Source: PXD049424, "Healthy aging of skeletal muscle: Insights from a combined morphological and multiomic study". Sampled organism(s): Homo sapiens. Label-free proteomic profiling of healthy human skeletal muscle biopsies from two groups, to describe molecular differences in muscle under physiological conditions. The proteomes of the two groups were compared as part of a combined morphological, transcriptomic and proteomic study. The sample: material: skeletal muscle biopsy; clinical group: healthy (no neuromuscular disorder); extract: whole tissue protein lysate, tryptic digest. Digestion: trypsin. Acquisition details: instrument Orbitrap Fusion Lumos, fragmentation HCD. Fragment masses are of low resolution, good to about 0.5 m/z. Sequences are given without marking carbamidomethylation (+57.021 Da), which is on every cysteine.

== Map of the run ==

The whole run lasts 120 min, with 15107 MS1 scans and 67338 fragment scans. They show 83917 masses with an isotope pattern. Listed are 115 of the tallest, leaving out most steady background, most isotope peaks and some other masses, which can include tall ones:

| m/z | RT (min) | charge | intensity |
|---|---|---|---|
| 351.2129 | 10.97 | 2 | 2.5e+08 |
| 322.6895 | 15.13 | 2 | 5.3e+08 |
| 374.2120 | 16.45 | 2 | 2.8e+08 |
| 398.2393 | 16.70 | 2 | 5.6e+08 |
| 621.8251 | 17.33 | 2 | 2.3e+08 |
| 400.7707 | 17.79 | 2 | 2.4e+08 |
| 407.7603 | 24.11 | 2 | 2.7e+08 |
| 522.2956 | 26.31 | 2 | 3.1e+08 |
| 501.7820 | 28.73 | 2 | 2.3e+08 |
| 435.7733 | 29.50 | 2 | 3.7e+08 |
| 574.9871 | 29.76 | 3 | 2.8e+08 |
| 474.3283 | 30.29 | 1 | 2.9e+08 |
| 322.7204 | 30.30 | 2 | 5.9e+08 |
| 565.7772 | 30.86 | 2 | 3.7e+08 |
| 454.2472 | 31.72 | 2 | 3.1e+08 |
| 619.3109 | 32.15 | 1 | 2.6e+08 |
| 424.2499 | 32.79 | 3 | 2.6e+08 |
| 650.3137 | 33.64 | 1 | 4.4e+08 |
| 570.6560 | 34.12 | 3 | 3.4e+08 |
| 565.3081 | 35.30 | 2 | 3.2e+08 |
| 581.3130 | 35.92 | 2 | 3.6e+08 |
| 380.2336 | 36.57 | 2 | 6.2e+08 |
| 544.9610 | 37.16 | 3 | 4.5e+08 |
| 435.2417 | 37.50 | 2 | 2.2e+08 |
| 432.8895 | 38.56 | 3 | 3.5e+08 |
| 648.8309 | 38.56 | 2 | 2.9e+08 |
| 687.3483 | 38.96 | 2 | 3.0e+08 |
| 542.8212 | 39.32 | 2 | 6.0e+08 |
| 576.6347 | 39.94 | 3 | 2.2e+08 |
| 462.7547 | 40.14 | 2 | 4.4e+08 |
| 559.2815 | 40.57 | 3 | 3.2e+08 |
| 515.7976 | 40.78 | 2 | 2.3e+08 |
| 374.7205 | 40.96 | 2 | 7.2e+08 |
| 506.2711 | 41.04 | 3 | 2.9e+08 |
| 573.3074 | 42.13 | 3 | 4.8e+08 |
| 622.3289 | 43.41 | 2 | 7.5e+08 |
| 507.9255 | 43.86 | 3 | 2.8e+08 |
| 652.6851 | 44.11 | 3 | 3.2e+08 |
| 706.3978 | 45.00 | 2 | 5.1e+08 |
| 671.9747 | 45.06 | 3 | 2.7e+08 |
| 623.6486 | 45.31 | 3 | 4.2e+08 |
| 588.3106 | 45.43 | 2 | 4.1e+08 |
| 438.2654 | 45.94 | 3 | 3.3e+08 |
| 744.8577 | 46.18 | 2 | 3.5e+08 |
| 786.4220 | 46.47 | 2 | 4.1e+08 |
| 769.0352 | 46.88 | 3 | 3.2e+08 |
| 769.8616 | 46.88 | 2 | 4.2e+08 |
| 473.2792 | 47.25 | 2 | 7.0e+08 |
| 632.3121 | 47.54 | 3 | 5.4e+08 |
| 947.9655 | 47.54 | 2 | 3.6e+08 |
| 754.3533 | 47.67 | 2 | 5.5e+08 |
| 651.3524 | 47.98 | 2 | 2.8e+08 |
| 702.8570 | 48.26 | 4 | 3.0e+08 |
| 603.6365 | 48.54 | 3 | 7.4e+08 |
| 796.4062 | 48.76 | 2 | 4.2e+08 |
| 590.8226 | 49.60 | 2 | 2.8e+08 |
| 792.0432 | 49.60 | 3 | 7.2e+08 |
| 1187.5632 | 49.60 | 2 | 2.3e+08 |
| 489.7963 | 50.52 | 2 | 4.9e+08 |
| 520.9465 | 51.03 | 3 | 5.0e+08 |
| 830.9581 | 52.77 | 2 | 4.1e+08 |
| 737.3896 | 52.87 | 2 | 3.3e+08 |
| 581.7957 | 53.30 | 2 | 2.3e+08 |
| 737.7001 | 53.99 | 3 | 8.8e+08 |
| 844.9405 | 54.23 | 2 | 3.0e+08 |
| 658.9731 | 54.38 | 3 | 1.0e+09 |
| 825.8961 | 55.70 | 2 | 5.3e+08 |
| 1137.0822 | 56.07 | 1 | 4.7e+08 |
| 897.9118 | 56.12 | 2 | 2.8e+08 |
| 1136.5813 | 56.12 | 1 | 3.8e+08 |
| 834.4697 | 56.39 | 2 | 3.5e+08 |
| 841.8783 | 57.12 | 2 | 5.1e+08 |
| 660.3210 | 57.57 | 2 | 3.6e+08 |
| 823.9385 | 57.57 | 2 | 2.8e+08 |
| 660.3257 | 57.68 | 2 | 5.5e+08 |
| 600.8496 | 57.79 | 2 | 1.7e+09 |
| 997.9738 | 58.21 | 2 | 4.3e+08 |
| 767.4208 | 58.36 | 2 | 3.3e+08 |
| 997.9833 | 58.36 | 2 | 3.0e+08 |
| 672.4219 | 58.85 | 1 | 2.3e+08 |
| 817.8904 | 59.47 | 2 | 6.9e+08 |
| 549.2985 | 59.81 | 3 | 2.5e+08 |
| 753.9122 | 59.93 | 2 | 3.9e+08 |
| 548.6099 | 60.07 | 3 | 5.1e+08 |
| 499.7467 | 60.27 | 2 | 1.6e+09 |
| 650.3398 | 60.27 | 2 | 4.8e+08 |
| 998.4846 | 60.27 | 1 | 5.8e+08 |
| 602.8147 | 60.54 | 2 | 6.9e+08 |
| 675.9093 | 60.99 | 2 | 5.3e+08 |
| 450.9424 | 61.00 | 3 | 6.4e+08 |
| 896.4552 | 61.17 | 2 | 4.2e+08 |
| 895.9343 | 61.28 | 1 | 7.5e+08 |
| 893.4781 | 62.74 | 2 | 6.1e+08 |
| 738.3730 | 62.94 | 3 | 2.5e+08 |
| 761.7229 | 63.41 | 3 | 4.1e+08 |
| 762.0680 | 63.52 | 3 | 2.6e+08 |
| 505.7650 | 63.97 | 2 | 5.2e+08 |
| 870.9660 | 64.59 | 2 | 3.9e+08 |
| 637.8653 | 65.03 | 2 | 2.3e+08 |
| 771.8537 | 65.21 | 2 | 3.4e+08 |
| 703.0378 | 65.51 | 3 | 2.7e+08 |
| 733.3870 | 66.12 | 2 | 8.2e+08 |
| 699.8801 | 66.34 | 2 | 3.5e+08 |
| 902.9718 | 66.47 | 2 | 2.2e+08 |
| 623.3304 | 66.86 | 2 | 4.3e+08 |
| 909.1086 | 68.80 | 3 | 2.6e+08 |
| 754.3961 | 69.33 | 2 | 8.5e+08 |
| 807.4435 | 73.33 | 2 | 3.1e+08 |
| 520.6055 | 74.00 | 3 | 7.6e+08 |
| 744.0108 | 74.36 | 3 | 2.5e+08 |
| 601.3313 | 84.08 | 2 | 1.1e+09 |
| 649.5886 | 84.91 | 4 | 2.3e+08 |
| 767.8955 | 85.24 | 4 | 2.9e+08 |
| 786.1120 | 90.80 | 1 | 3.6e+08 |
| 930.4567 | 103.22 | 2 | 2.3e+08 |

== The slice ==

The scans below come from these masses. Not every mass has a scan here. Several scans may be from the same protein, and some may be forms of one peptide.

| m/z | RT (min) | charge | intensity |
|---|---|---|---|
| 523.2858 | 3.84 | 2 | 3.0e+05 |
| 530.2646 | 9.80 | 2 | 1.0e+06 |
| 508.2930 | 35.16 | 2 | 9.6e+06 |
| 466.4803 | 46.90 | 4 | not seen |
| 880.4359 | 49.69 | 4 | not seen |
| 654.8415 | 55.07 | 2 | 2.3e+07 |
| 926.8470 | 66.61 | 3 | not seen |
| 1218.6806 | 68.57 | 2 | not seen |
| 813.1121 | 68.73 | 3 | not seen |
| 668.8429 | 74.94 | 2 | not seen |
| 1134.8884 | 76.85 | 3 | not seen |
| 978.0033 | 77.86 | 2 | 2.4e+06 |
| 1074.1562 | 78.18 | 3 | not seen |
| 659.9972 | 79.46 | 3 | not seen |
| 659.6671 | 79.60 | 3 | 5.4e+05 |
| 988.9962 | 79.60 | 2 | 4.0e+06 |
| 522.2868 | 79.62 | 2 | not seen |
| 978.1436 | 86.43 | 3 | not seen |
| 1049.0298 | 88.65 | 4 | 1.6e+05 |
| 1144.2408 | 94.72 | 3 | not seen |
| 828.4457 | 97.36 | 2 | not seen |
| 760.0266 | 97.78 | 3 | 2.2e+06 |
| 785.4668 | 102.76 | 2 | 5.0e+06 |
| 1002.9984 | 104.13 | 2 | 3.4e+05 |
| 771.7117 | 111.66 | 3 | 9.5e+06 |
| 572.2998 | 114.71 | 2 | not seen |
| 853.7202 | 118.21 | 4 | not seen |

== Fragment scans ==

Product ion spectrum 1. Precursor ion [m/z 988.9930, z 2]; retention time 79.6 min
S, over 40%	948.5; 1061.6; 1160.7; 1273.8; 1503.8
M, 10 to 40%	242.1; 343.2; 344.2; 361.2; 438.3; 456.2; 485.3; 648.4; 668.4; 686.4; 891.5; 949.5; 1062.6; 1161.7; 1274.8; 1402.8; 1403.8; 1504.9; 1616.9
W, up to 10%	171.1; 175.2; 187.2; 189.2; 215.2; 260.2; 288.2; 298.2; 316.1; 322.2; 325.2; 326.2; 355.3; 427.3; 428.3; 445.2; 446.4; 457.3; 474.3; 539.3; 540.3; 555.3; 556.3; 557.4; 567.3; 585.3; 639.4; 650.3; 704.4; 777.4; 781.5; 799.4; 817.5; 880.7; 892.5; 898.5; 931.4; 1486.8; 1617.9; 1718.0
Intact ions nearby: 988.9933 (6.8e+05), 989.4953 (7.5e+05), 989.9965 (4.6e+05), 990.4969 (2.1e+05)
Annotated peaks: 171.1 -> b2-H2O, 175.2 -> y1, 189.2 -> b2, 242.1 -> b3-H2O, 260.2 -> b3, 322.2 -> y2, 343.2 -> b4-H2O, 361.2 -> b4, 446.4 -> a5, 456.2 -> b5-H2O, 474.3 -> b5, 485.3 -> y3, 557.4 -> b6-H2O, 648.4 -> y4, 686.4 -> b7-H2O, 704.4 -> b7, 777.4 -> y5, 799.4 -> b8-H2O, 817.5 -> b8, 891.5 -> y6, 892.5 -> y6 isotope, 898.5 -> b9-H2O, 931.4 -> y7-NH3, 948.5 -> y7, 949.5 -> y7 isotope, 1061.6 -> y8, 1062.6 -> y8 isotope, 1160.7 -> y9, 1161.7 -> y9 isotope, 1273.8 -> y10, 1274.8 -> y10 isotope, 1402.8 -> y11, 1403.8 -> y11 isotope, 1486.8 -> y12-NH3, 1503.8 -> y12, 1504.9 -> y12 isotope, 1616.9 -> y13, 1617.9 -> y13 isotope, 1718.0 -> y14
Shortlist:
* TSATITELVIGNEYYFR (prob. 90%)

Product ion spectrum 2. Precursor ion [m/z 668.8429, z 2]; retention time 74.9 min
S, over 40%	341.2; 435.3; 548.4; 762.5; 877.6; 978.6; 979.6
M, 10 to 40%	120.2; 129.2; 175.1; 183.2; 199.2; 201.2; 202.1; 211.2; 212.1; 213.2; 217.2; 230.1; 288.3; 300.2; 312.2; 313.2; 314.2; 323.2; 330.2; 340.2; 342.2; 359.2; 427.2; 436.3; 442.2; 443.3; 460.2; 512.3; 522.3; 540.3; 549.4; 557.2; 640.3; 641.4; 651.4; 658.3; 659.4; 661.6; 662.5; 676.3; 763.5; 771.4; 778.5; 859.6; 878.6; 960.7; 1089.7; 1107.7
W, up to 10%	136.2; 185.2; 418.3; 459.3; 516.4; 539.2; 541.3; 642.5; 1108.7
Annotated peaks: 120.2 -> imm. F, 175.1 -> y1, 202.1 -> a2, 212.1 -> b2-H2O, 230.1 -> b2, 288.3 -> y2, 341.2 -> b3-H2O, 359.2 -> b3, 418.3 -> y3-NH3, 435.3 -> y3, 436.3 -> y3 isotope, 442.2 -> b4-H2O, 460.2 -> b4, 548.4 -> y4, 549.4 -> y4 isotope, 557.2 -> b5-H2O, 658.3 -> b6-H2O, 659.4 -> b6-H2O isotope, 661.6 -> y5, 662.5 -> y5 isotope, 676.3 -> b6, 762.5 -> y6, 763.5 -> y6 isotope, 771.4 -> b7-H2O, 859.6 -> y7-H2O, 877.6 -> y7, 878.6 -> y7 isotope, 978.6 -> y8, 979.6 -> y8 isotope, 1089.7 -> y9-H2O, 1107.7 -> y9, 1108.7 -> y9 isotope
Shortlist:
* [+27.9949]-NSETDTIIFIR (prob. 90%)

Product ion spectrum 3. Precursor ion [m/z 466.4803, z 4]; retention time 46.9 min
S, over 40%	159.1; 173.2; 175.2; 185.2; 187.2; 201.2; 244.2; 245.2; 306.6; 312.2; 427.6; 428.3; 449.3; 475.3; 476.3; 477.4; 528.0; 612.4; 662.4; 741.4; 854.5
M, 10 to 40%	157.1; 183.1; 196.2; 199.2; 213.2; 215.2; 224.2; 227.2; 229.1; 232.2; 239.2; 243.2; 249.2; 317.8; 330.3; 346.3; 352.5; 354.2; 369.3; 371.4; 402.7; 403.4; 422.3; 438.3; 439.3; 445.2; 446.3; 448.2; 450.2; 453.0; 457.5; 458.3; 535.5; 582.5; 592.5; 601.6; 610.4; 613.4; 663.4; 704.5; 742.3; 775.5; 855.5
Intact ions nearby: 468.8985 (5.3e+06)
Annotated peaks: 159.1 -> imm. W, 175.2 -> y1, 312.2 -> y2, 352.5 -> y8+++, 448.2 -> a4, 475.3 -> y3, 528.0 -> y8++, 592.5 -> y9-H2O++, 601.6 -> y9++, 612.4 -> y4, 613.4 -> y4 isotope, 662.4 -> b5, 663.4 -> b5 isotope, 741.4 -> y5, 742.3 -> y5 isotope, 854.5 -> y6, 855.5 -> y6 isotope
Shortlist:
* KSMEWFTVIEHYHR (prob. 99%)

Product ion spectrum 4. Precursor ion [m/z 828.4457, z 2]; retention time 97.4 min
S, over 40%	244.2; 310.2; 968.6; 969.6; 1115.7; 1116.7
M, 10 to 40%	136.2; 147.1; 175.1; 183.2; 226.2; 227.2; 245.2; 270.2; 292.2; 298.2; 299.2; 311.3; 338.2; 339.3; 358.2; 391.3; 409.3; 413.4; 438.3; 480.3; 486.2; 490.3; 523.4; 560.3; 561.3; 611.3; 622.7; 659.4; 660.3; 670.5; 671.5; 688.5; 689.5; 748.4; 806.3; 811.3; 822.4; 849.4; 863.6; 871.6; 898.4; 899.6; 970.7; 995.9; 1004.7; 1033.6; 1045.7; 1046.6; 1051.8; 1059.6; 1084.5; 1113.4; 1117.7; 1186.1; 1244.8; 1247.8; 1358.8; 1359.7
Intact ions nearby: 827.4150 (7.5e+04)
Annotated peaks: 136.2 -> imm. Y, 147.1 -> y1, 270.2 -> a3, 292.2 -> y2-H2O, 298.2 -> b3, 310.2 -> y2, 391.3 -> y3-H2O, 409.3 -> y3, 413.4 -> b4, 480.3 -> y4, 523.4 -> b5-H2O or b9++, 611.3 -> y5, 622.7 -> y10++, 670.5 -> b6-H2O, 671.5 -> b6-H2O isotope, 688.5 -> b6, 689.5 -> b6 isotope, 871.6 -> y7, 898.4 -> b8, 899.6 -> b8 isotope, 968.6 -> y8, 1045.7 -> b9, 1046.6 -> b9 isotope, 1115.7 -> y9, 1247.8 -> b11, 1358.8 -> y11, 1359.7 -> y11 isotope
Shortlist:
* [+27.9949]-GLVDKFPLFMAVYK (prob. 85%)

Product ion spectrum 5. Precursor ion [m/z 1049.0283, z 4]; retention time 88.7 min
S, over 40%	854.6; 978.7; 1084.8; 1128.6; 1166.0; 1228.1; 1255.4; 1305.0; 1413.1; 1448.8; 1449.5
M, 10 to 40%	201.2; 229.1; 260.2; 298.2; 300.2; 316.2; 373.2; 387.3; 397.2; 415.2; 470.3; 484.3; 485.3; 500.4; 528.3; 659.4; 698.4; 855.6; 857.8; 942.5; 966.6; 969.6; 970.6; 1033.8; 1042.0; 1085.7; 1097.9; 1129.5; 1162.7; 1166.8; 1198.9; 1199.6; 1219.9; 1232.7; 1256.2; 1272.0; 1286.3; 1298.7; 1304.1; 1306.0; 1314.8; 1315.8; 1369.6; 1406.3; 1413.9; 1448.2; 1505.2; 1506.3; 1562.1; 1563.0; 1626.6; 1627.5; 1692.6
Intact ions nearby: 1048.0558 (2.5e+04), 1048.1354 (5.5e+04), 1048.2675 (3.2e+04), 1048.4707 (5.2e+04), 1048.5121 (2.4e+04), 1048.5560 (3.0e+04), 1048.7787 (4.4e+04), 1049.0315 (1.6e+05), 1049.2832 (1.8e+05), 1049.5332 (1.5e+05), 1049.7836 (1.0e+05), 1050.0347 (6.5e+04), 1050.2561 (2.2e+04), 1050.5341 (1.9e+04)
Annotated peaks: 260.2 -> y2, 300.2 -> b6++, 373.2 -> y3, 484.3 -> y4-H2O, 500.4 -> b10++, 698.4 -> b7, 942.5 -> b9, 1042.0 -> y28+++, 1084.8 -> y30+++, 1097.9 -> y19++, 1128.6 -> y31+++ or b22-H2O++, 1162.7 -> y20++, 1166.0 -> y32+++, 1219.9 -> y21++, 1228.1 -> y34+++, 1255.4 -> y22++, 1272.0 -> y35+++, 1298.7 -> y12-NH3, 1304.1 -> y36+++, 1305.0 -> y23++, 1369.6 -> y24++, 1413.1 -> y25++, 1448.8 -> y26++, 1505.2 -> y27++, 1562.1 -> y28++, 1626.6 -> y30++
Shortlist:
* LGIPMSVLMGANIASEVADEKFCETTIGCKDPAQGQ[+0.9840]LLK (prob. 50%)
* LGIPMSVLMGANIASEVADEKFCETTIGCKDPAQ[+0.9840]GQLLK (prob. 25%)
The site of the modification is ambiguous.

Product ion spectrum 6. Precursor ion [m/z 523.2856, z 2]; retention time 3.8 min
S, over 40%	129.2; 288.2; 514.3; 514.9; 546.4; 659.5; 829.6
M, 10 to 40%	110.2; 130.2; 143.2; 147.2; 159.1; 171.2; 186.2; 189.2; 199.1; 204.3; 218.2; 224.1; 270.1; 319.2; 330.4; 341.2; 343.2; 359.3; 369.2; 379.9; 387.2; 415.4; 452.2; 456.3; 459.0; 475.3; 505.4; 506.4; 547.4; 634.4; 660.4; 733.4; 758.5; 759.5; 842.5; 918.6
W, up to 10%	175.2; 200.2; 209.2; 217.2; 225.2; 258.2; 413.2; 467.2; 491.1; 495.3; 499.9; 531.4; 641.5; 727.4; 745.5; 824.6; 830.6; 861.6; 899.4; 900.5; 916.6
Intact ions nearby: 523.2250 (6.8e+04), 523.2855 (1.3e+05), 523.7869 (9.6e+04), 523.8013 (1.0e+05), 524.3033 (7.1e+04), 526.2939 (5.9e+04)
Annotated peaks: 129.2 -> y1-H2O, 147.2 -> y1, 186.2 -> y2-H2O, 189.2 -> a2, 199.1 -> b2-H2O, 204.3 -> y2, 217.2 -> b2, 270.1 -> b3-H2O, 288.2 -> b3, 319.2 -> y3, 330.4 -> y6++, 359.3 -> a4, 369.2 -> b4-H2O, 379.9 -> y7++, 387.2 -> b4, 415.4 -> y8++, 459.0 -> y9++, 475.3 -> y4, 514.3 -> precursor-H2O++, 546.4 -> y5, 547.4 -> y5 isotope, 641.5 -> y6-H2O, 659.5 -> y6, 660.4 -> y6 isotope, 727.4 -> b7, 758.5 -> y7, 759.5 -> y7 isotope, 824.6 -> b8-H2O, 829.6 -> y8, 830.6 -> y8 isotope, 842.5 -> b8, 899.4 -> b9, 916.6 -> y9
Shortlist:
* ESAVIARDGK (prob. 99%)

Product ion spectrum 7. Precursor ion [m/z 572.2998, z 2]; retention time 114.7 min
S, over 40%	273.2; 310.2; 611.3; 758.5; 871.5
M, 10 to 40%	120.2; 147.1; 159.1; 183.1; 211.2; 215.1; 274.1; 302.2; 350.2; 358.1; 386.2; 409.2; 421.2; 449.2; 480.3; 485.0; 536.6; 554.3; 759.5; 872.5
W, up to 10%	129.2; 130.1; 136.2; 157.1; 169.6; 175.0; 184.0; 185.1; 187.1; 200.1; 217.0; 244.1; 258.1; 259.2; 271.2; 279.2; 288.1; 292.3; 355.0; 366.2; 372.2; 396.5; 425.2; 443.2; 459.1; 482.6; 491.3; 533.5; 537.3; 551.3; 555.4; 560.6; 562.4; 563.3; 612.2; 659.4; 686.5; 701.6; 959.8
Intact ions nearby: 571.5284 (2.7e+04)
Relative to scan 4, this peptide measures about 512.29 Da lighter. Recurring here: scan 4's y1, y2, y3, y4, y5 and y7. Shifted by that mass: scan 4's b8 to 386.2 (b3 here).
Annotated peaks: 120.2 -> imm. F, 136.2 -> imm. Y, 147.1 -> y1, 273.2 -> b2, 310.2 -> y2, 358.1 -> a3, 386.2 -> b3, 409.2 -> y3, 480.3 -> y4, 485.0 -> y8++, 563.3 -> precursor-H2O++, 611.3 -> y5, 612.2 -> y5 isotope, 758.5 -> y6, 759.5 -> y6 isotope, 871.5 -> y7, 872.5 -> y7 isotope
Shortlist:
* [+27.9949]-FPLFMAVYK (prob. 80%)

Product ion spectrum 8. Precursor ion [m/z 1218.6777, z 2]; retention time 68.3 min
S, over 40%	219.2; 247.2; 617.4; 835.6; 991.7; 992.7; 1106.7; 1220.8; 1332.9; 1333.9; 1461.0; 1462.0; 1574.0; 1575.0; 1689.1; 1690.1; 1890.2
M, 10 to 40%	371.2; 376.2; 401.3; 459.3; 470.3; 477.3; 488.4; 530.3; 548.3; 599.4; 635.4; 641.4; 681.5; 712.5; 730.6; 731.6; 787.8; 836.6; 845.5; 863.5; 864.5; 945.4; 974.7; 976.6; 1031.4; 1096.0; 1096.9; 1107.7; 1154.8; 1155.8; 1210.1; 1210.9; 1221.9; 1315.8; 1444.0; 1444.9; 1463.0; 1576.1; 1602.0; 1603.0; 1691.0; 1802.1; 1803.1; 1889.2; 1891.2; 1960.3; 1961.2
Annotated peaks: 219.2 -> a2, 247.2 -> b2, 376.2 -> b3, 459.3 -> b4-H2O, 470.3 -> y4-NH3, 477.3 -> b4, 530.3 -> b5-H2O, 548.3 -> b5, 617.4 -> b6-H2O, 635.4 -> b6, 681.5 -> y6, 730.6 -> b7-H2O, 731.6 -> b7-H2O isotope, 787.8 -> y14++, 835.6 -> y8, 836.6 -> y8 isotope, 845.5 -> b8-H2O, 863.5 -> b8, 864.5 -> b8 isotope, 945.4 -> y17++, 974.7 -> y9-NH3, 976.6 -> b9, 991.7 -> y9, 992.7 -> y9 isotope, 1031.4 -> y19++, 1096.0 -> y20++ or b20++, 1106.7 -> y10, 1107.7 -> y10 isotope, 1315.8 -> y12-NH3, 1332.9 -> y12, 1333.9 -> y12 isotope, 1444.0 -> y13-NH3, 1444.9 -> y13-NH3 isotope, 1461.0 -> y13, 1462.0 -> y13 isotope, 1574.0 -> y14, 1575.0 -> y14 isotope, 1602.0 -> b14, 1603.0 -> b14 isotope, 1689.1 -> y15, 1690.1 -> y15 isotope, 1802.1 -> y16, 1803.1 -> y16 isotope, 1889.2 -> y17, 1890.2 -> y17 isotope, 1960.3 -> y18, 1961.2 -> y18 isotope
Shortlist:
* FVETASIDIQIIDRPGPPQIVK (prob. 99%)

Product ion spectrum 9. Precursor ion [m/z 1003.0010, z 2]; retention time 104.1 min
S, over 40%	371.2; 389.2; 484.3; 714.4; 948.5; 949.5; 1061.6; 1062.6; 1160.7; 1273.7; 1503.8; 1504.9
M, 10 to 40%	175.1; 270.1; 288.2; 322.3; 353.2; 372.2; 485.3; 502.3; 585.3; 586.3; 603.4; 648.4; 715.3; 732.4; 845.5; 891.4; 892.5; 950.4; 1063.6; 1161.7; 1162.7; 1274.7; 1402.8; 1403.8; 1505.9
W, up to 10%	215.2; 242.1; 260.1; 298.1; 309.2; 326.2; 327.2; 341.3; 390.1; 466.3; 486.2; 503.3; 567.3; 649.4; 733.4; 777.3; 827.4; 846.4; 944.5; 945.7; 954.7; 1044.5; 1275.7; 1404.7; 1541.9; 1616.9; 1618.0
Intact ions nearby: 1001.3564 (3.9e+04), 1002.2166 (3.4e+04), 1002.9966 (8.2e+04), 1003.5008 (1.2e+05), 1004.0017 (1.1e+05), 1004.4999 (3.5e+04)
Against scan 1, this peptide measures about 28.02 Da heavier. The peaks in common include that scan's y6, y7, y8, y9, y10, y11, y12 and y13. Moved by the same mass: scan 1's b3 to 288.2, b4 to 389.2, b5 to 502.3, b7 to 732.4, b8 to 845.5.
Annotated peaks: 175.1 -> y1, 260.1 -> a3, 270.1 -> b3-H2O, 288.2 -> b3, 322.3 -> y2, 371.2 -> b4-H2O, 372.2 -> b4-H2O isotope, 389.2 -> b4, 390.1 -> b4 isotope, 484.3 -> b5-H2O, 502.3 -> b5, 503.3 -> b5 isotope, 585.3 -> b6-H2O, 586.3 -> b6-H2O isotope, 603.4 -> b6, 648.4 -> y4, 649.4 -> y4 isotope, 714.4 -> b7-H2O, 715.3 -> b7-H2O isotope, 732.4 -> b7, 733.4 -> b7 isotope, 777.3 -> y5, 827.4 -> b8-H2O, 845.5 -> b8, 846.4 -> b8 isotope, 891.4 -> y6, 892.5 -> y6 isotope, 944.5 -> b9, 948.5 -> y7, 949.5 -> y7 isotope, 1044.5 -> y8-NH3, 1061.6 -> y8, 1062.6 -> y8 isotope, 1160.7 -> y9, 1161.7 -> y9 isotope, 1273.7 -> y10, 1274.7 -> y10 isotope, 1402.8 -> y11, 1503.8 -> y12, 1616.9 -> y13, 1618.0 -> y13 isotope
Shortlist:
* [+27.9949]-TSATITELVIGNEYYFR (prob. 80%)
* TS[+27.9949]ATITELVIGNEYYFR (prob. 5%)
The site of the modification is ambiguous.

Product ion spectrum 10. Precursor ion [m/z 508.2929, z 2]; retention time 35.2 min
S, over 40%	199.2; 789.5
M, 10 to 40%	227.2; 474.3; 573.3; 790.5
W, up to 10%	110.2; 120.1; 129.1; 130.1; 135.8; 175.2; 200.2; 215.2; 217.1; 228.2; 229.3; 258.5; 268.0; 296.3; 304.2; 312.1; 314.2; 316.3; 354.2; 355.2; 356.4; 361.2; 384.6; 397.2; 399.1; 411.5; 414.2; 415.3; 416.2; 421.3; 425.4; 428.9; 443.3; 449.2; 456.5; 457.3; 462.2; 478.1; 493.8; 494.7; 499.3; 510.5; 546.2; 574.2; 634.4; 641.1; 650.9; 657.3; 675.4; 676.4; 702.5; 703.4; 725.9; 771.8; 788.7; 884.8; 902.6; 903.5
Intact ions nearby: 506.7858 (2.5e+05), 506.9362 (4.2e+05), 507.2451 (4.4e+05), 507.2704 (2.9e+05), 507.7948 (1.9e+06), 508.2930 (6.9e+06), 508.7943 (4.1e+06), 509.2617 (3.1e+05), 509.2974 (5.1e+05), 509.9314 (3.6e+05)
Annotated peaks: 175.2 -> y1, 199.2 -> a2, 227.2 -> b2, 314.2 -> b3, 361.2 -> y3, 443.3 -> b4, 474.3 -> y4, 573.3 -> y5, 574.2 -> y5 isotope, 702.5 -> y6, 703.4 -> y6 isotope, 789.5 -> y7, 790.5 -> y7 isotope, 902.6 -> y8, 903.5 -> y8 isotope
Shortlist:
* LISEVIGER (prob. 99%)

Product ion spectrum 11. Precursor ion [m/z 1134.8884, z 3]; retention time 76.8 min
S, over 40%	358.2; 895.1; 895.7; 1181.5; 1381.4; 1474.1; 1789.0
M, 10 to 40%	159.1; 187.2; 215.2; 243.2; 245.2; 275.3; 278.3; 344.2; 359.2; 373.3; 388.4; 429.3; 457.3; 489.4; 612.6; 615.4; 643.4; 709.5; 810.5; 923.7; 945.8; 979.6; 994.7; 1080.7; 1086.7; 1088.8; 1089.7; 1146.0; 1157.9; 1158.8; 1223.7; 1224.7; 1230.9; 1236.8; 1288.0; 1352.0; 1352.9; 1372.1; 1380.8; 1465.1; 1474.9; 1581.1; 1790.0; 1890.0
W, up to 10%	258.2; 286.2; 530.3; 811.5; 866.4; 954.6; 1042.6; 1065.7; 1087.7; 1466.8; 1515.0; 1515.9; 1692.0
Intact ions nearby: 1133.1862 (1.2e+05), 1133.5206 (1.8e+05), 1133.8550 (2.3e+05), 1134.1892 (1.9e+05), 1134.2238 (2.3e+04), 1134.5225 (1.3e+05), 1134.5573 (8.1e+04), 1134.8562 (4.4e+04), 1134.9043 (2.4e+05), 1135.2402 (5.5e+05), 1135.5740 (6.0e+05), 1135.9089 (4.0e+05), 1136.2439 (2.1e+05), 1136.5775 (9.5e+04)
Annotated peaks: 159.1 -> imm. W, 215.2 -> a2, 243.2 -> b2, 245.2 -> y4++, 258.2 -> y2-NH3, 275.3 -> y2, 358.2 -> b3, 359.2 -> b3 isotope, 388.4 -> y3, 429.3 -> a4, 457.3 -> b4, 489.4 -> y4, 643.4 -> b5, 709.5 -> y6, 810.5 -> y7, 895.1 -> y17++, 923.7 -> y8, 945.8 -> y18++, 994.7 -> y9, 1042.6 -> b9, 1065.7 -> y10, 1088.8 -> y20++, 1146.0 -> y21++, 1181.5 -> y22++, 1230.9 -> y23++, 1236.8 -> y12, 1288.0 -> y24++, 1380.8 -> y26++, 1466.8 -> y14, 1474.1 -> y27++, 1581.1 -> y29++, 1692.0 -> y16, 1789.0 -> y17, 1790.0 -> y17 isotope, 1890.0 -> y18
Shortlist:
* IEDVWGENVALTWTPPKDDGNAAITGYTIQK (prob. 90%)

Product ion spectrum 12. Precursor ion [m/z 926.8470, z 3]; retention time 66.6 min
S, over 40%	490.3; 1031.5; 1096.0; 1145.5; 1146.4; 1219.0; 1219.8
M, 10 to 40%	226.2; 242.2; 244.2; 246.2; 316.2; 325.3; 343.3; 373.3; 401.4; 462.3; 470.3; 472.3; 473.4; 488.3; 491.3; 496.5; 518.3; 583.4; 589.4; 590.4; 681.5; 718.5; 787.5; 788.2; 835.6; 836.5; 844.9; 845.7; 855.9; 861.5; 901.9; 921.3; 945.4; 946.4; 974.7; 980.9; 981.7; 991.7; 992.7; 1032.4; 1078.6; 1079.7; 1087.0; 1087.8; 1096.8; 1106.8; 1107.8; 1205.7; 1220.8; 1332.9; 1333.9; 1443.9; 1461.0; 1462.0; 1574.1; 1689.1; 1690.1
Compared with scan 8, the neutral mass is about 342.18 Da heavier. The peaks in common include scan 8's y10, y12, y13, y14, y14++, y15, y17++ and y19++. Shifted by that mass: that scan's b2 to 589.4 (b5 here), b3 to 718.5 (b6 here), b8 to 1205.7 (b11 here).
Annotated peaks: 244.2 -> y4++, 246.2 -> y2, 325.3 -> b3-H2O, 343.3 -> b3, 462.3 -> a4, 470.3 -> y4-NH3, 472.3 -> b4-H2O, 490.3 -> b4, 491.3 -> b4 isotope, 496.5 -> y9++, 589.4 -> b5, 590.4 -> b5 isotope, 681.5 -> y6, 718.5 -> b6, 787.5 -> y14++, 835.6 -> y8, 836.5 -> y8 isotope, 844.9 -> y15++, 855.9 -> y23+++, 901.9 -> y16++, 921.3 -> precursor-H2O+++, 945.4 -> y17++, 974.7 -> y9-NH3, 980.9 -> y18++, 991.7 -> y9, 992.7 -> y9 isotope, 1031.5 -> y19++, 1096.0 -> y20++, 1106.8 -> y10, 1107.8 -> y10 isotope, 1145.5 -> y21++, 1205.7 -> b11, 1219.0 -> y22++, 1219.8 -> y11, 1220.8 -> y11 isotope, 1332.9 -> y12, 1333.9 -> y12 isotope, 1443.9 -> y13-NH3, 1461.0 -> y13, 1462.0 -> y13 isotope, 1574.1 -> y14, 1689.1 -> y15, 1690.1 -> y15 isotope
Shortlist:
* VDKFVETASIDIQIIDRPGPPQIVK (prob. 99%)

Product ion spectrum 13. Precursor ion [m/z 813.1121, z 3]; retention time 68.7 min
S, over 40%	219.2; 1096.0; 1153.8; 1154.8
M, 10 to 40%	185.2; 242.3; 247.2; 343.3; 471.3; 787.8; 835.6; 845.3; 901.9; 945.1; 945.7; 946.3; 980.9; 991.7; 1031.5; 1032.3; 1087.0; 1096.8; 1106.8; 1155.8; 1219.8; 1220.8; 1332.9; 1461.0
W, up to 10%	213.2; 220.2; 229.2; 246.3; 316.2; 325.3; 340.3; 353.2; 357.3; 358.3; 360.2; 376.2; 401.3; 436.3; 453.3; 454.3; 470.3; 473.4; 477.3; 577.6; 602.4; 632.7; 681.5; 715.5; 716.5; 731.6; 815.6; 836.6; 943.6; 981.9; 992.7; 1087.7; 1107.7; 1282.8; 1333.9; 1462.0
Against scan 8, this peptide measures about 0.97 Da heavier. Recurring here: scan 8's b4, y6, y8, y9, y10, y12, y17++ and y19++.
Annotated peaks: 219.2 -> a2, 229.2 -> b2-H2O, 246.3 -> y2, 247.2 -> b2, 358.3 -> b3-H2O, 376.2 -> b3, 470.3 -> y4-NH3, 477.3 -> b4, 681.5 -> y6, 731.6 -> y13++, 835.6 -> y8, 945.7 -> y17++, 980.9 -> y18++, 991.7 -> y9, 992.7 -> y9 isotope, 1031.5 -> y19++, 1106.8 -> y10, 1107.7 -> y10 isotope, 1219.8 -> y11, 1220.8 -> y11 isotope, 1332.9 -> y12, 1333.9 -> y12 isotope
Shortlist:
* FVETASIDIQ[+0.9840]IIDRPGPPQIVK (prob. 85%)

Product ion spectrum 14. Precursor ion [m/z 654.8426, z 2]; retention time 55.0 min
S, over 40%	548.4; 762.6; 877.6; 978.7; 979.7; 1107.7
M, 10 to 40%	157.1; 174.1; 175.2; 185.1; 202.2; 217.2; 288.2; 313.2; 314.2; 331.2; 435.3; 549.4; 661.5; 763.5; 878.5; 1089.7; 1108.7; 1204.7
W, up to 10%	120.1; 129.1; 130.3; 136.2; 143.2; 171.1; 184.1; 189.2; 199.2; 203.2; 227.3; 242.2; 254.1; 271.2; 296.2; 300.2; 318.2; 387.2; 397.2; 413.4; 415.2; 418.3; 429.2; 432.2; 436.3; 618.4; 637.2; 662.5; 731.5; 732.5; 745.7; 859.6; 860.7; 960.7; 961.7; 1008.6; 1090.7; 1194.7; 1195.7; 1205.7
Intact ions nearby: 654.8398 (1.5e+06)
Against scan 2, the neutral mass is about 28.00 Da lighter. The peaks in common include scan 2's y2, y3, y4, y5, y6, y7, y8 and y9. Shifted by that mass: that scan's b2 to 202.2, b3 to 331.2, b4 to 432.2.
Annotated peaks: 120.1 -> imm. F, 157.1 -> y1-H2O, 174.1 -> a2, 175.2 -> y1, 184.1 -> b2-H2O, 185.1 -> b2-NH3, 202.2 -> b2, 271.2 -> y2-NH3, 288.2 -> y2, 313.2 -> b3-H2O, 331.2 -> b3, 415.2 -> b4-NH3, 418.3 -> y3-NH3, 432.2 -> b4, 435.3 -> y3, 436.3 -> y3 isotope, 548.4 -> y4, 549.4 -> y4 isotope, 661.5 -> y5, 662.5 -> y5 isotope, 762.6 -> y6, 763.5 -> y6 isotope, 859.6 -> y7-H2O, 877.6 -> y7, 878.5 -> y7 isotope, 960.7 -> y8-H2O, 978.7 -> y8, 979.7 -> y8 isotope, 1089.7 -> y9-H2O, 1107.7 -> y9, 1108.7 -> y9 isotope, 1194.7 -> y10, 1195.7 -> y10 isotope
Shortlist:
* NSETDTIIFIR (prob. 99%)

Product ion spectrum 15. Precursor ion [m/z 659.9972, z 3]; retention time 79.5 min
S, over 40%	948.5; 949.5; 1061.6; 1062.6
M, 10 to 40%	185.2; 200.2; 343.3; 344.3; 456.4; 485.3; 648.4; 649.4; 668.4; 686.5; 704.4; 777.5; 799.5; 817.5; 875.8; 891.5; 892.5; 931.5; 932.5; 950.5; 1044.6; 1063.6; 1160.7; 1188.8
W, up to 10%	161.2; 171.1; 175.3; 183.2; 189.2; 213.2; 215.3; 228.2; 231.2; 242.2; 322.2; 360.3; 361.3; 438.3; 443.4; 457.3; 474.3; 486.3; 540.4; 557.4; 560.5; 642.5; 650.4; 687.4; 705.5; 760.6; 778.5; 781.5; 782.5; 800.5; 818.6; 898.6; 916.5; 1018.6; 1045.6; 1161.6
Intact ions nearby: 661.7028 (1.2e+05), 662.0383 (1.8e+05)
Relative to scan 1, the neutral mass is about 1.00 Da heavier. Shared peaks include that scan's b5, b7, b8, y1, y2, y3, y4 and y5.
Annotated peaks: 161.2 -> a2, 171.1 -> b2-H2O, 175.3 -> y1, 189.2 -> b2, 242.2 -> b3-H2O, 322.2 -> y2, 343.3 -> b4-H2O, 361.3 -> b4, 456.4 -> b5-H2O, 474.3 -> b5, 485.3 -> y3, 486.3 -> y3 isotope, 557.4 -> b6-H2O, 648.4 -> y4, 649.4 -> y4 isotope, 686.5 -> b7-H2O, 687.4 -> b7-H2O isotope, 704.4 -> b7, 705.5 -> b7 isotope, 777.5 -> y5, 778.5 -> y5 isotope, 799.5 -> b8-H2O, 817.5 -> b8, 818.6 -> b8 isotope, 892.5 -> y6, 898.6 -> b9-H2O, 916.5 -> b9, 931.5 -> y7-H2O, 949.5 -> y7, 950.5 -> y7 isotope, 1044.6 -> y8-H2O, 1045.6 -> y8-H2O isotope
Shortlist:
* TSATITELVIGN[+0.9840]EYYFR (prob. 90%)

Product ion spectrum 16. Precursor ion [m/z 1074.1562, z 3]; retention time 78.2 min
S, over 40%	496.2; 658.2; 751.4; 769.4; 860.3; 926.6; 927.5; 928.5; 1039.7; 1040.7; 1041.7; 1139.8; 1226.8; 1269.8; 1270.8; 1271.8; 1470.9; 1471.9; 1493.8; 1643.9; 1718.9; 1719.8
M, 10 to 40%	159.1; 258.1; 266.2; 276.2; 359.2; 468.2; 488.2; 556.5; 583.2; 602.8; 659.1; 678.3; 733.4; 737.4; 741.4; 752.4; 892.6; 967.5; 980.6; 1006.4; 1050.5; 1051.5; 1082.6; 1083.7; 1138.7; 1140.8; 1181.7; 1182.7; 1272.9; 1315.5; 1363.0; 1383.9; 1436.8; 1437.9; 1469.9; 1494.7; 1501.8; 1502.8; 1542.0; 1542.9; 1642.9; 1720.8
Annotated peaks: 159.1 -> imm. W, 276.2 -> y2, 359.2 -> b3, 496.2 -> b4, 583.2 -> b5, 658.2 -> b11++, 678.3 -> y5, 741.4 -> a6, 751.4 -> b12++ or b6-H2O, 769.4 -> b6, 860.3 -> y16++, 967.5 -> y8, 1050.5 -> b9, 1082.6 -> y9, 1181.7 -> y10, 1182.7 -> y10 isotope, 1226.8 -> y22++, 1315.5 -> b11 or b24++, 1363.0 -> y24++, 1436.8 -> y13, 1437.9 -> y13 isotope, 1493.8 -> y14, 1494.7 -> y14 isotope, 1501.8 -> b12, 1502.8 -> b12 isotope
Shortlist:
* DGWHSWPIAHQWPQ[+0.9840]GPSAVDAAFSWEEK (prob. 60%)
* DGWHSWPIAHQWPQGPSAVDAAFSWEEK with an M+1 precursor (prob. 10%)
The extra dalton could be deamidation or an isotope peak.

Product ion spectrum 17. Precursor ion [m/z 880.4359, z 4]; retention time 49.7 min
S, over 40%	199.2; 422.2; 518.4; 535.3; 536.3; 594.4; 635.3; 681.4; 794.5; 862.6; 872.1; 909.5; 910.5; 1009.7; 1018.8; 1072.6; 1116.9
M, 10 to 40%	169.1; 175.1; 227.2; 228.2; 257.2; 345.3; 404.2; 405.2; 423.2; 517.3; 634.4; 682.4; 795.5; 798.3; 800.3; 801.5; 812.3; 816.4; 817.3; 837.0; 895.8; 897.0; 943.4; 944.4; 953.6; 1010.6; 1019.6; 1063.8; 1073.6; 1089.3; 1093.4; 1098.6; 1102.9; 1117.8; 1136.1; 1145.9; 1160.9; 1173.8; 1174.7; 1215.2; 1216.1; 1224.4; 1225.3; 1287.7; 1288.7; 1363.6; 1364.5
Annotated peaks: 199.2 -> a2, 227.2 -> b2, 257.2 -> y2-H2O, 422.2 -> y3, 536.3 -> b10++, 594.4 -> y5, 681.4 -> y6, 682.4 -> y6 isotope, 794.5 -> y7, 795.5 -> y7 isotope, 909.5 -> y8, 910.5 -> y8 isotope, 1018.8 -> b19++, 1072.6 -> y9, 1073.6 -> y9 isotope, 1098.6 -> y31+++, 1116.9 -> b21++, 1136.1 -> b22-H2O++ or y32+++, 1173.8 -> b23++, 1215.2 -> b24-H2O++, 1224.4 -> b24++, 1287.7 -> y12, 1288.7 -> y12 isotope, 1363.6 -> b26++
Shortlist:
* ILTDTQSSKPSPTQHPVSMPVGGTYDLSGDFQK (prob. 90%)

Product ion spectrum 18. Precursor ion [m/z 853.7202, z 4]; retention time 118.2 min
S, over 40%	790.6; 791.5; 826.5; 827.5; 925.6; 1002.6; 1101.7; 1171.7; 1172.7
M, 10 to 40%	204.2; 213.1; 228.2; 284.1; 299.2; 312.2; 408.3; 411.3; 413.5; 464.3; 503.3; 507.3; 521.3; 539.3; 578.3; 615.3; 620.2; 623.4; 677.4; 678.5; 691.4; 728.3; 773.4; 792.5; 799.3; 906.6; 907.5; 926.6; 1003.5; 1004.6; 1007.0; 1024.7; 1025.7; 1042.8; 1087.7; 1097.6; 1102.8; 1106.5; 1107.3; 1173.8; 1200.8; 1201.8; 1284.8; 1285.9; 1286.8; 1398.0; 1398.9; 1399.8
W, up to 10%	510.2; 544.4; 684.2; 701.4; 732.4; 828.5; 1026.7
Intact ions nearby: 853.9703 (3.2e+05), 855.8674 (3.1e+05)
Annotated peaks: 204.2 -> y2, 299.2 -> y3-H2O, 464.3 -> y4, 503.3 -> b5-H2O, 521.3 -> b5, 790.6 -> b8, 791.5 -> b8 isotope, 826.5 -> y7, 827.5 -> y7 isotope, 906.6 -> y16++, 925.6 -> y8, 926.6 -> y8 isotope, 1002.6 -> b10, 1003.5 -> b10 isotope, 1024.7 -> y9, 1025.7 -> y9 isotope, 1101.7 -> b11, 1106.5 -> y20++, 1171.7 -> y10, 1172.7 -> y10 isotope, 1200.8 -> b12, 1201.8 -> b12 isotope, 1284.8 -> y11, 1285.9 -> y11 isotope, 1398.0 -> y12, 1398.9 -> y12 isotope
Shortlist:
* LPPNVVAVPDVVQAAEDADILIFVVPHQFIGK with an M+1 precursor (prob. 25%)
* LPPNVVAVPDVVQ[+0.9840]AAEDADILIFVVPHQFIGK (prob. 20%)
* LPPNVVAVPDVVQAAEDADILIFVVPHQ[+0.9840]FIGK (prob. 10%)

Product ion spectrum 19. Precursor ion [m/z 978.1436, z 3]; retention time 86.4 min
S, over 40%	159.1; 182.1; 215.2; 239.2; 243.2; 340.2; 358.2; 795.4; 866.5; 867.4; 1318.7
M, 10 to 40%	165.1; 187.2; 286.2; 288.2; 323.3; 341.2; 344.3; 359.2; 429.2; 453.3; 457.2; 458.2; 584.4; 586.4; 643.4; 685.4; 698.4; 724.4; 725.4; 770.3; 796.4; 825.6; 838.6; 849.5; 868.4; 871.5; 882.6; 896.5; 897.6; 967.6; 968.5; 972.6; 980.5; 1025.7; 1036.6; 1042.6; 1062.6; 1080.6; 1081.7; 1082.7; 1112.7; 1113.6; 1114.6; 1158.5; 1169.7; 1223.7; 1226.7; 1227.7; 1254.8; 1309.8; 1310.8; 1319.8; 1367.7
Relative to scan 11, the neutral mass is about 470.23 Da lighter. Recurring here: scan 11's b2, b3, b4, b5 and b9. Shifted by that mass: scan 11's y6 to 239.2 (y2 here), y7 to 340.2 (y3 here), y8 to 453.3 (y4 here), y17 to 1318.7 (y13 here).
Annotated peaks: 159.1 -> imm. W, 182.1 -> y1, 215.2 -> a2, 239.2 -> y2, 243.2 -> b2, 340.2 -> y3, 358.2 -> b3, 359.2 -> b3 isotope, 429.2 -> a4, 453.3 -> y4, 457.2 -> b4, 458.2 -> b4 isotope, 643.4 -> b5, 972.6 -> precursor-H2O+++, 1042.6 -> b9, 1112.7 -> b20++, 1113.6 -> b10, 1114.6 -> b10 isotope, 1169.7 -> b21++, 1226.7 -> b11, 1227.7 -> b11 isotope, 1309.8 -> b12-H2O, 1310.8 -> b12-H2O isotope, 1318.7 -> y13, 1319.8 -> y13 isotope
Shortlist:
* IEDVWGENVALTWTPPKDDGNAAITGY (prob. 99%)

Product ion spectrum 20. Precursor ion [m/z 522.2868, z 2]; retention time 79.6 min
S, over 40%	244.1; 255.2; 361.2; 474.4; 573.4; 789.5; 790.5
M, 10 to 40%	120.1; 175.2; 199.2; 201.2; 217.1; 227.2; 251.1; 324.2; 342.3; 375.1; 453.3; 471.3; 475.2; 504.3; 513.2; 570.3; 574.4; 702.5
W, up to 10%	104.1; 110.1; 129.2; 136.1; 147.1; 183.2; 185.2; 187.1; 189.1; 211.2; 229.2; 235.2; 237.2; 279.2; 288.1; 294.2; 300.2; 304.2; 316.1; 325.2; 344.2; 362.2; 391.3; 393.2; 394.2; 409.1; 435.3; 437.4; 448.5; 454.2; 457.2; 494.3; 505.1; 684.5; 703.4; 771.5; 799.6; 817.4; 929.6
Against scan 10, the neutral mass is about 27.99 Da heavier. Recurring here: scan 10's y1, y3, y4, y5, y6 and y7. Moved by the same mass: that scan's b2 to 255.2, b3 to 342.3, b4 to 471.3.
Annotated peaks: 175.2 -> y1, 227.2 -> a2, 237.2 -> b2-H2O, 255.2 -> b2, 304.2 -> y2, 324.2 -> b3-H2O, 342.3 -> b3, 344.2 -> y3-NH3, 361.2 -> y3, 362.2 -> y3 isotope, 453.3 -> b4-H2O, 454.2 -> b4-H2O isotope, 457.2 -> y4-NH3, 471.3 -> b4, 474.4 -> y4, 475.2 -> y4 isotope, 513.2 -> precursor-H2O++, 570.3 -> b5, 573.4 -> y5, 574.4 -> y5 isotope, 684.5 -> y6-H2O, 702.5 -> y6, 703.4 -> y6 isotope, 771.5 -> y7-H2O, 789.5 -> y7, 790.5 -> y7 isotope
Shortlist:
* [+27.9949]-LISEVIGER (prob. 90%)

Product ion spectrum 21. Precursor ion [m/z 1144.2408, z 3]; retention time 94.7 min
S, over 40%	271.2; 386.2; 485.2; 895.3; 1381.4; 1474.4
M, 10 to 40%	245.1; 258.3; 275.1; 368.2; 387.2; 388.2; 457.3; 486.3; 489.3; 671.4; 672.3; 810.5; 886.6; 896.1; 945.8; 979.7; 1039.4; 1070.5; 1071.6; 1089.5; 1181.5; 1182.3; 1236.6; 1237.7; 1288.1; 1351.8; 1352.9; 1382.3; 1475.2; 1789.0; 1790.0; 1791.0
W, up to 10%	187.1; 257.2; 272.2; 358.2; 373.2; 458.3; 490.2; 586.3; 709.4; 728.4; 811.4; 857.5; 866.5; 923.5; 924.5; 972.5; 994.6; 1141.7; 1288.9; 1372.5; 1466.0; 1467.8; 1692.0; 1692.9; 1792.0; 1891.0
Against scan 11, the neutral mass is about 28.06 Da heavier. The peaks in common include that scan's y8, y9, y16, y17, y17++, y18++, y22++ and y24++. Moved by the same mass: scan 11's b2 to 271.2, b3 to 386.2, b4 to 485.2, b5 to 671.4, b9 to 1070.5.
Annotated peaks: 257.2 -> y2-H2O, 258.3 -> y2-NH3, 271.2 -> b2, 275.1 -> y2, 358.2 -> a3, 368.2 -> b3-H2O, 386.2 -> b3, 387.2 -> b3 isotope, 457.3 -> a4, 485.2 -> b4, 486.3 -> b4 isotope, 489.3 -> y4, 671.4 -> b5, 709.4 -> y6, 728.4 -> b6, 810.5 -> y7, 811.4 -> y7 isotope, 857.5 -> b7, 895.3 -> y17++, 923.5 -> y8, 945.8 -> y18++, 994.6 -> y9, 1070.5 -> b9, 1071.6 -> b9 isotope, 1141.7 -> b10, 1181.5 -> y22++, 1236.6 -> y12 or b11-H2O, 1288.1 -> y24++, 1351.8 -> y13, 1692.0 -> y16, 1692.9 -> y16 isotope, 1789.0 -> y17, 1790.0 -> y17 isotope
Shortlist:
* [+27.9949]-IEDVWGENVALTWTPPKDDGNAAITGYTIQK (prob. 90%)

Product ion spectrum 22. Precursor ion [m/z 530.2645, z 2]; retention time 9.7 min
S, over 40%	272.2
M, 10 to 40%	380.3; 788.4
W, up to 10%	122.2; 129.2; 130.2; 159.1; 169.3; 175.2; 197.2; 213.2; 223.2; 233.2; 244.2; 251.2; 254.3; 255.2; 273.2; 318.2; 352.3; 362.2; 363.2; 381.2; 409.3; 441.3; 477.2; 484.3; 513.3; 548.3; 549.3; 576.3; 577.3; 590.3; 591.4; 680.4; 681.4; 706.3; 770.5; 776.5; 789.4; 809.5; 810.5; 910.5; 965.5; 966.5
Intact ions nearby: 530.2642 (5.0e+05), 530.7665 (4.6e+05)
Annotated peaks: 175.2 -> y1, 272.2 -> y2 or b3, 788.4 -> y6 or b7
Shortlist:
* IASDCQLPR (prob. 60%)
* KGSWAEEPR (prob. 15%)
Different peptides fit this precursor.

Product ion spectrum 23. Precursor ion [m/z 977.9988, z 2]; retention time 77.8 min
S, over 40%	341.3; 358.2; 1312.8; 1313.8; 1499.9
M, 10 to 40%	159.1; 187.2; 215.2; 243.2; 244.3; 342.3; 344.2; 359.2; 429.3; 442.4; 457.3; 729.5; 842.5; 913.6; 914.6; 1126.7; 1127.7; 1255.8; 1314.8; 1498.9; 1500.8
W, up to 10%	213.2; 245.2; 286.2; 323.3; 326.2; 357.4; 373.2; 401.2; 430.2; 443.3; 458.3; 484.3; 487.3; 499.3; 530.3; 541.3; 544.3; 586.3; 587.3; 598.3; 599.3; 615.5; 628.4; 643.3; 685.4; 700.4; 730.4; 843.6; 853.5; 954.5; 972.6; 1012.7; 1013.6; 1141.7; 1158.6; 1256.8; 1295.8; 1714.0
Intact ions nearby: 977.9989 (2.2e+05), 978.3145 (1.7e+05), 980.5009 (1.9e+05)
Against scan 19, the neutral mass is about 977.43 Da lighter. Recurring here: scan 19's b2, b3, b4 and b5. Moved by the same mass: scan 19's y13 to 341.3 (y3 here).
Annotated peaks: 159.1 -> imm. W, 215.2 -> a2, 243.2 -> b2, 244.3 -> y2, 323.3 -> y3-H2O, 341.3 -> y3, 358.2 -> b3, 359.2 -> b3 isotope, 429.3 -> a4, 442.4 -> y4, 443.3 -> y4 isotope, 457.3 -> b4, 458.3 -> b4 isotope, 615.5 -> a5, 628.4 -> y5, 643.3 -> b5, 700.4 -> b6, 729.5 -> y6, 730.4 -> y6 isotope, 842.5 -> y7, 843.6 -> y7 isotope, 913.6 -> y8, 914.6 -> y8 isotope, 1012.7 -> y9, 1013.6 -> y9 isotope, 1126.7 -> y10, 1127.7 -> y10 isotope, 1255.8 -> y11, 1256.8 -> y11 isotope, 1295.8 -> y12-NH3, 1312.8 -> y12, 1313.8 -> y12 isotope, 1498.9 -> y13
Shortlist:
* IEDVWGENVALTWTPPK (prob. 99%)

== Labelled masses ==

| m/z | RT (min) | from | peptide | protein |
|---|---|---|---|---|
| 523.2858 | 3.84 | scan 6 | ESAVIARDGK | MYBPC1 |
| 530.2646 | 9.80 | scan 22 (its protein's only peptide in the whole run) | IASDCQLPR (uncertain) | SCN1A, if the peptide is right (rests on one peptide) |
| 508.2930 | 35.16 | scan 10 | LISEVIGER | GPD1 |
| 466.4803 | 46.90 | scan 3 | KSMEWFTVIEHYHR | MYBPC1 |
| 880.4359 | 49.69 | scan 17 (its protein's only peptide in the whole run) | ILTDTQSSKPSPTQHPVSMPVGGTYDLSGDFQK | XIRP2 (rests on one peptide) |
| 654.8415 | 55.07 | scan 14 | NSETDTIIFIR | MYBPC1 |
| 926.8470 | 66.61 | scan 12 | VDKFVETASIDIQIIDRPGPPQIVK | MYBPC1 |
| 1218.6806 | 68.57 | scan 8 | FVETASIDIQIIDRPGPPQIVK | MYBPC1 |
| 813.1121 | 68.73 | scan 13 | FVETASIDIQ[+0.9840]IIDRPGPPQIVK | MYBPC1 |
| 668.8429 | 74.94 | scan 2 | [+27.9949]-NSETDTIIFIR | MYBPC1 |
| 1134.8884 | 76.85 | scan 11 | IEDVWGENVALTWTPPKDDGNAAITGYTIQK | MYBPC1 |
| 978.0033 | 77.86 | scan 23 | IEDVWGENVALTWTPPK | MYBPC1 |
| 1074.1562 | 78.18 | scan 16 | DGWHSWPIAHQWPQ[+0.9840]GPSAVDAAFSWEEK (uncertain) | HPX, if the peptide is right |
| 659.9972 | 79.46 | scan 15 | TSATITELVIGN[+0.9840]EYYFR | MYBPC1 |
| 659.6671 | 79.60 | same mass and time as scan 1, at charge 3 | TSATITELVIGNEYYFR | MYBPC1 |
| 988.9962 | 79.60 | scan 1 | TSATITELVIGNEYYFR | MYBPC1 |
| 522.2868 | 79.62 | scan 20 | [+27.9949]-LISEVIGER | GPD1 |
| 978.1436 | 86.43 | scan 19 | IEDVWGENVALTWTPPKDDGNAAITGY | MYBPC1 |
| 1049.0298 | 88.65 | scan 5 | LGIPMSVLMGANIASEVADEKFCETTIGCKDPAQGQ[+0.9840]LLK (uncertain) | GPD1, if the peptide is right |
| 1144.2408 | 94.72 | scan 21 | [+27.9949]-IEDVWGENVALTWTPPKDDGNAAITGYTIQK | MYBPC1 |
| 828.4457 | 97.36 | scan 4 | [+27.9949]-GLVDKFPLFMAVYK | GPD1 |
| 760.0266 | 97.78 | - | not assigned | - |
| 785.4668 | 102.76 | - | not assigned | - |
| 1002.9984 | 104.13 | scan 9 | [+27.9949]-TSATITELVIGNEYYFR (site uncertain) | MYBPC1 |
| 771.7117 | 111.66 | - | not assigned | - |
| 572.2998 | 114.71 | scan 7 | [+27.9949]-FPLFMAVYK (uncertain) | GPD1, if the peptide is right |
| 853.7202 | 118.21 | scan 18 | LPPNVVAVPDVVQAAEDADILIFVVPHQFIGK with an M+1 precursor (only a guess) | GPD1, if the peptide is right |

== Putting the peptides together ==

- Scans 1, 2, 3, 6, 8, 9, 11, 12, 13, 14, 15, 19, 21 and 23: 9 peptides of Myosin-binding protein C, slow-type (MYBPC1, Q00872). These scans cover residues 889-899, 915-970, 974-1004 and 1022-1031 of its 1141 residues.
- Scans 4, 10 and 20: 2 peptides of Glycerol-3-phosphate dehydrogenase [NAD(+)], cytoplasmic (GPD1, P21695). These scans cover residues 131-139 and 314-327 of its 349 residues. Scans 5, 7 and 18 may belong here too.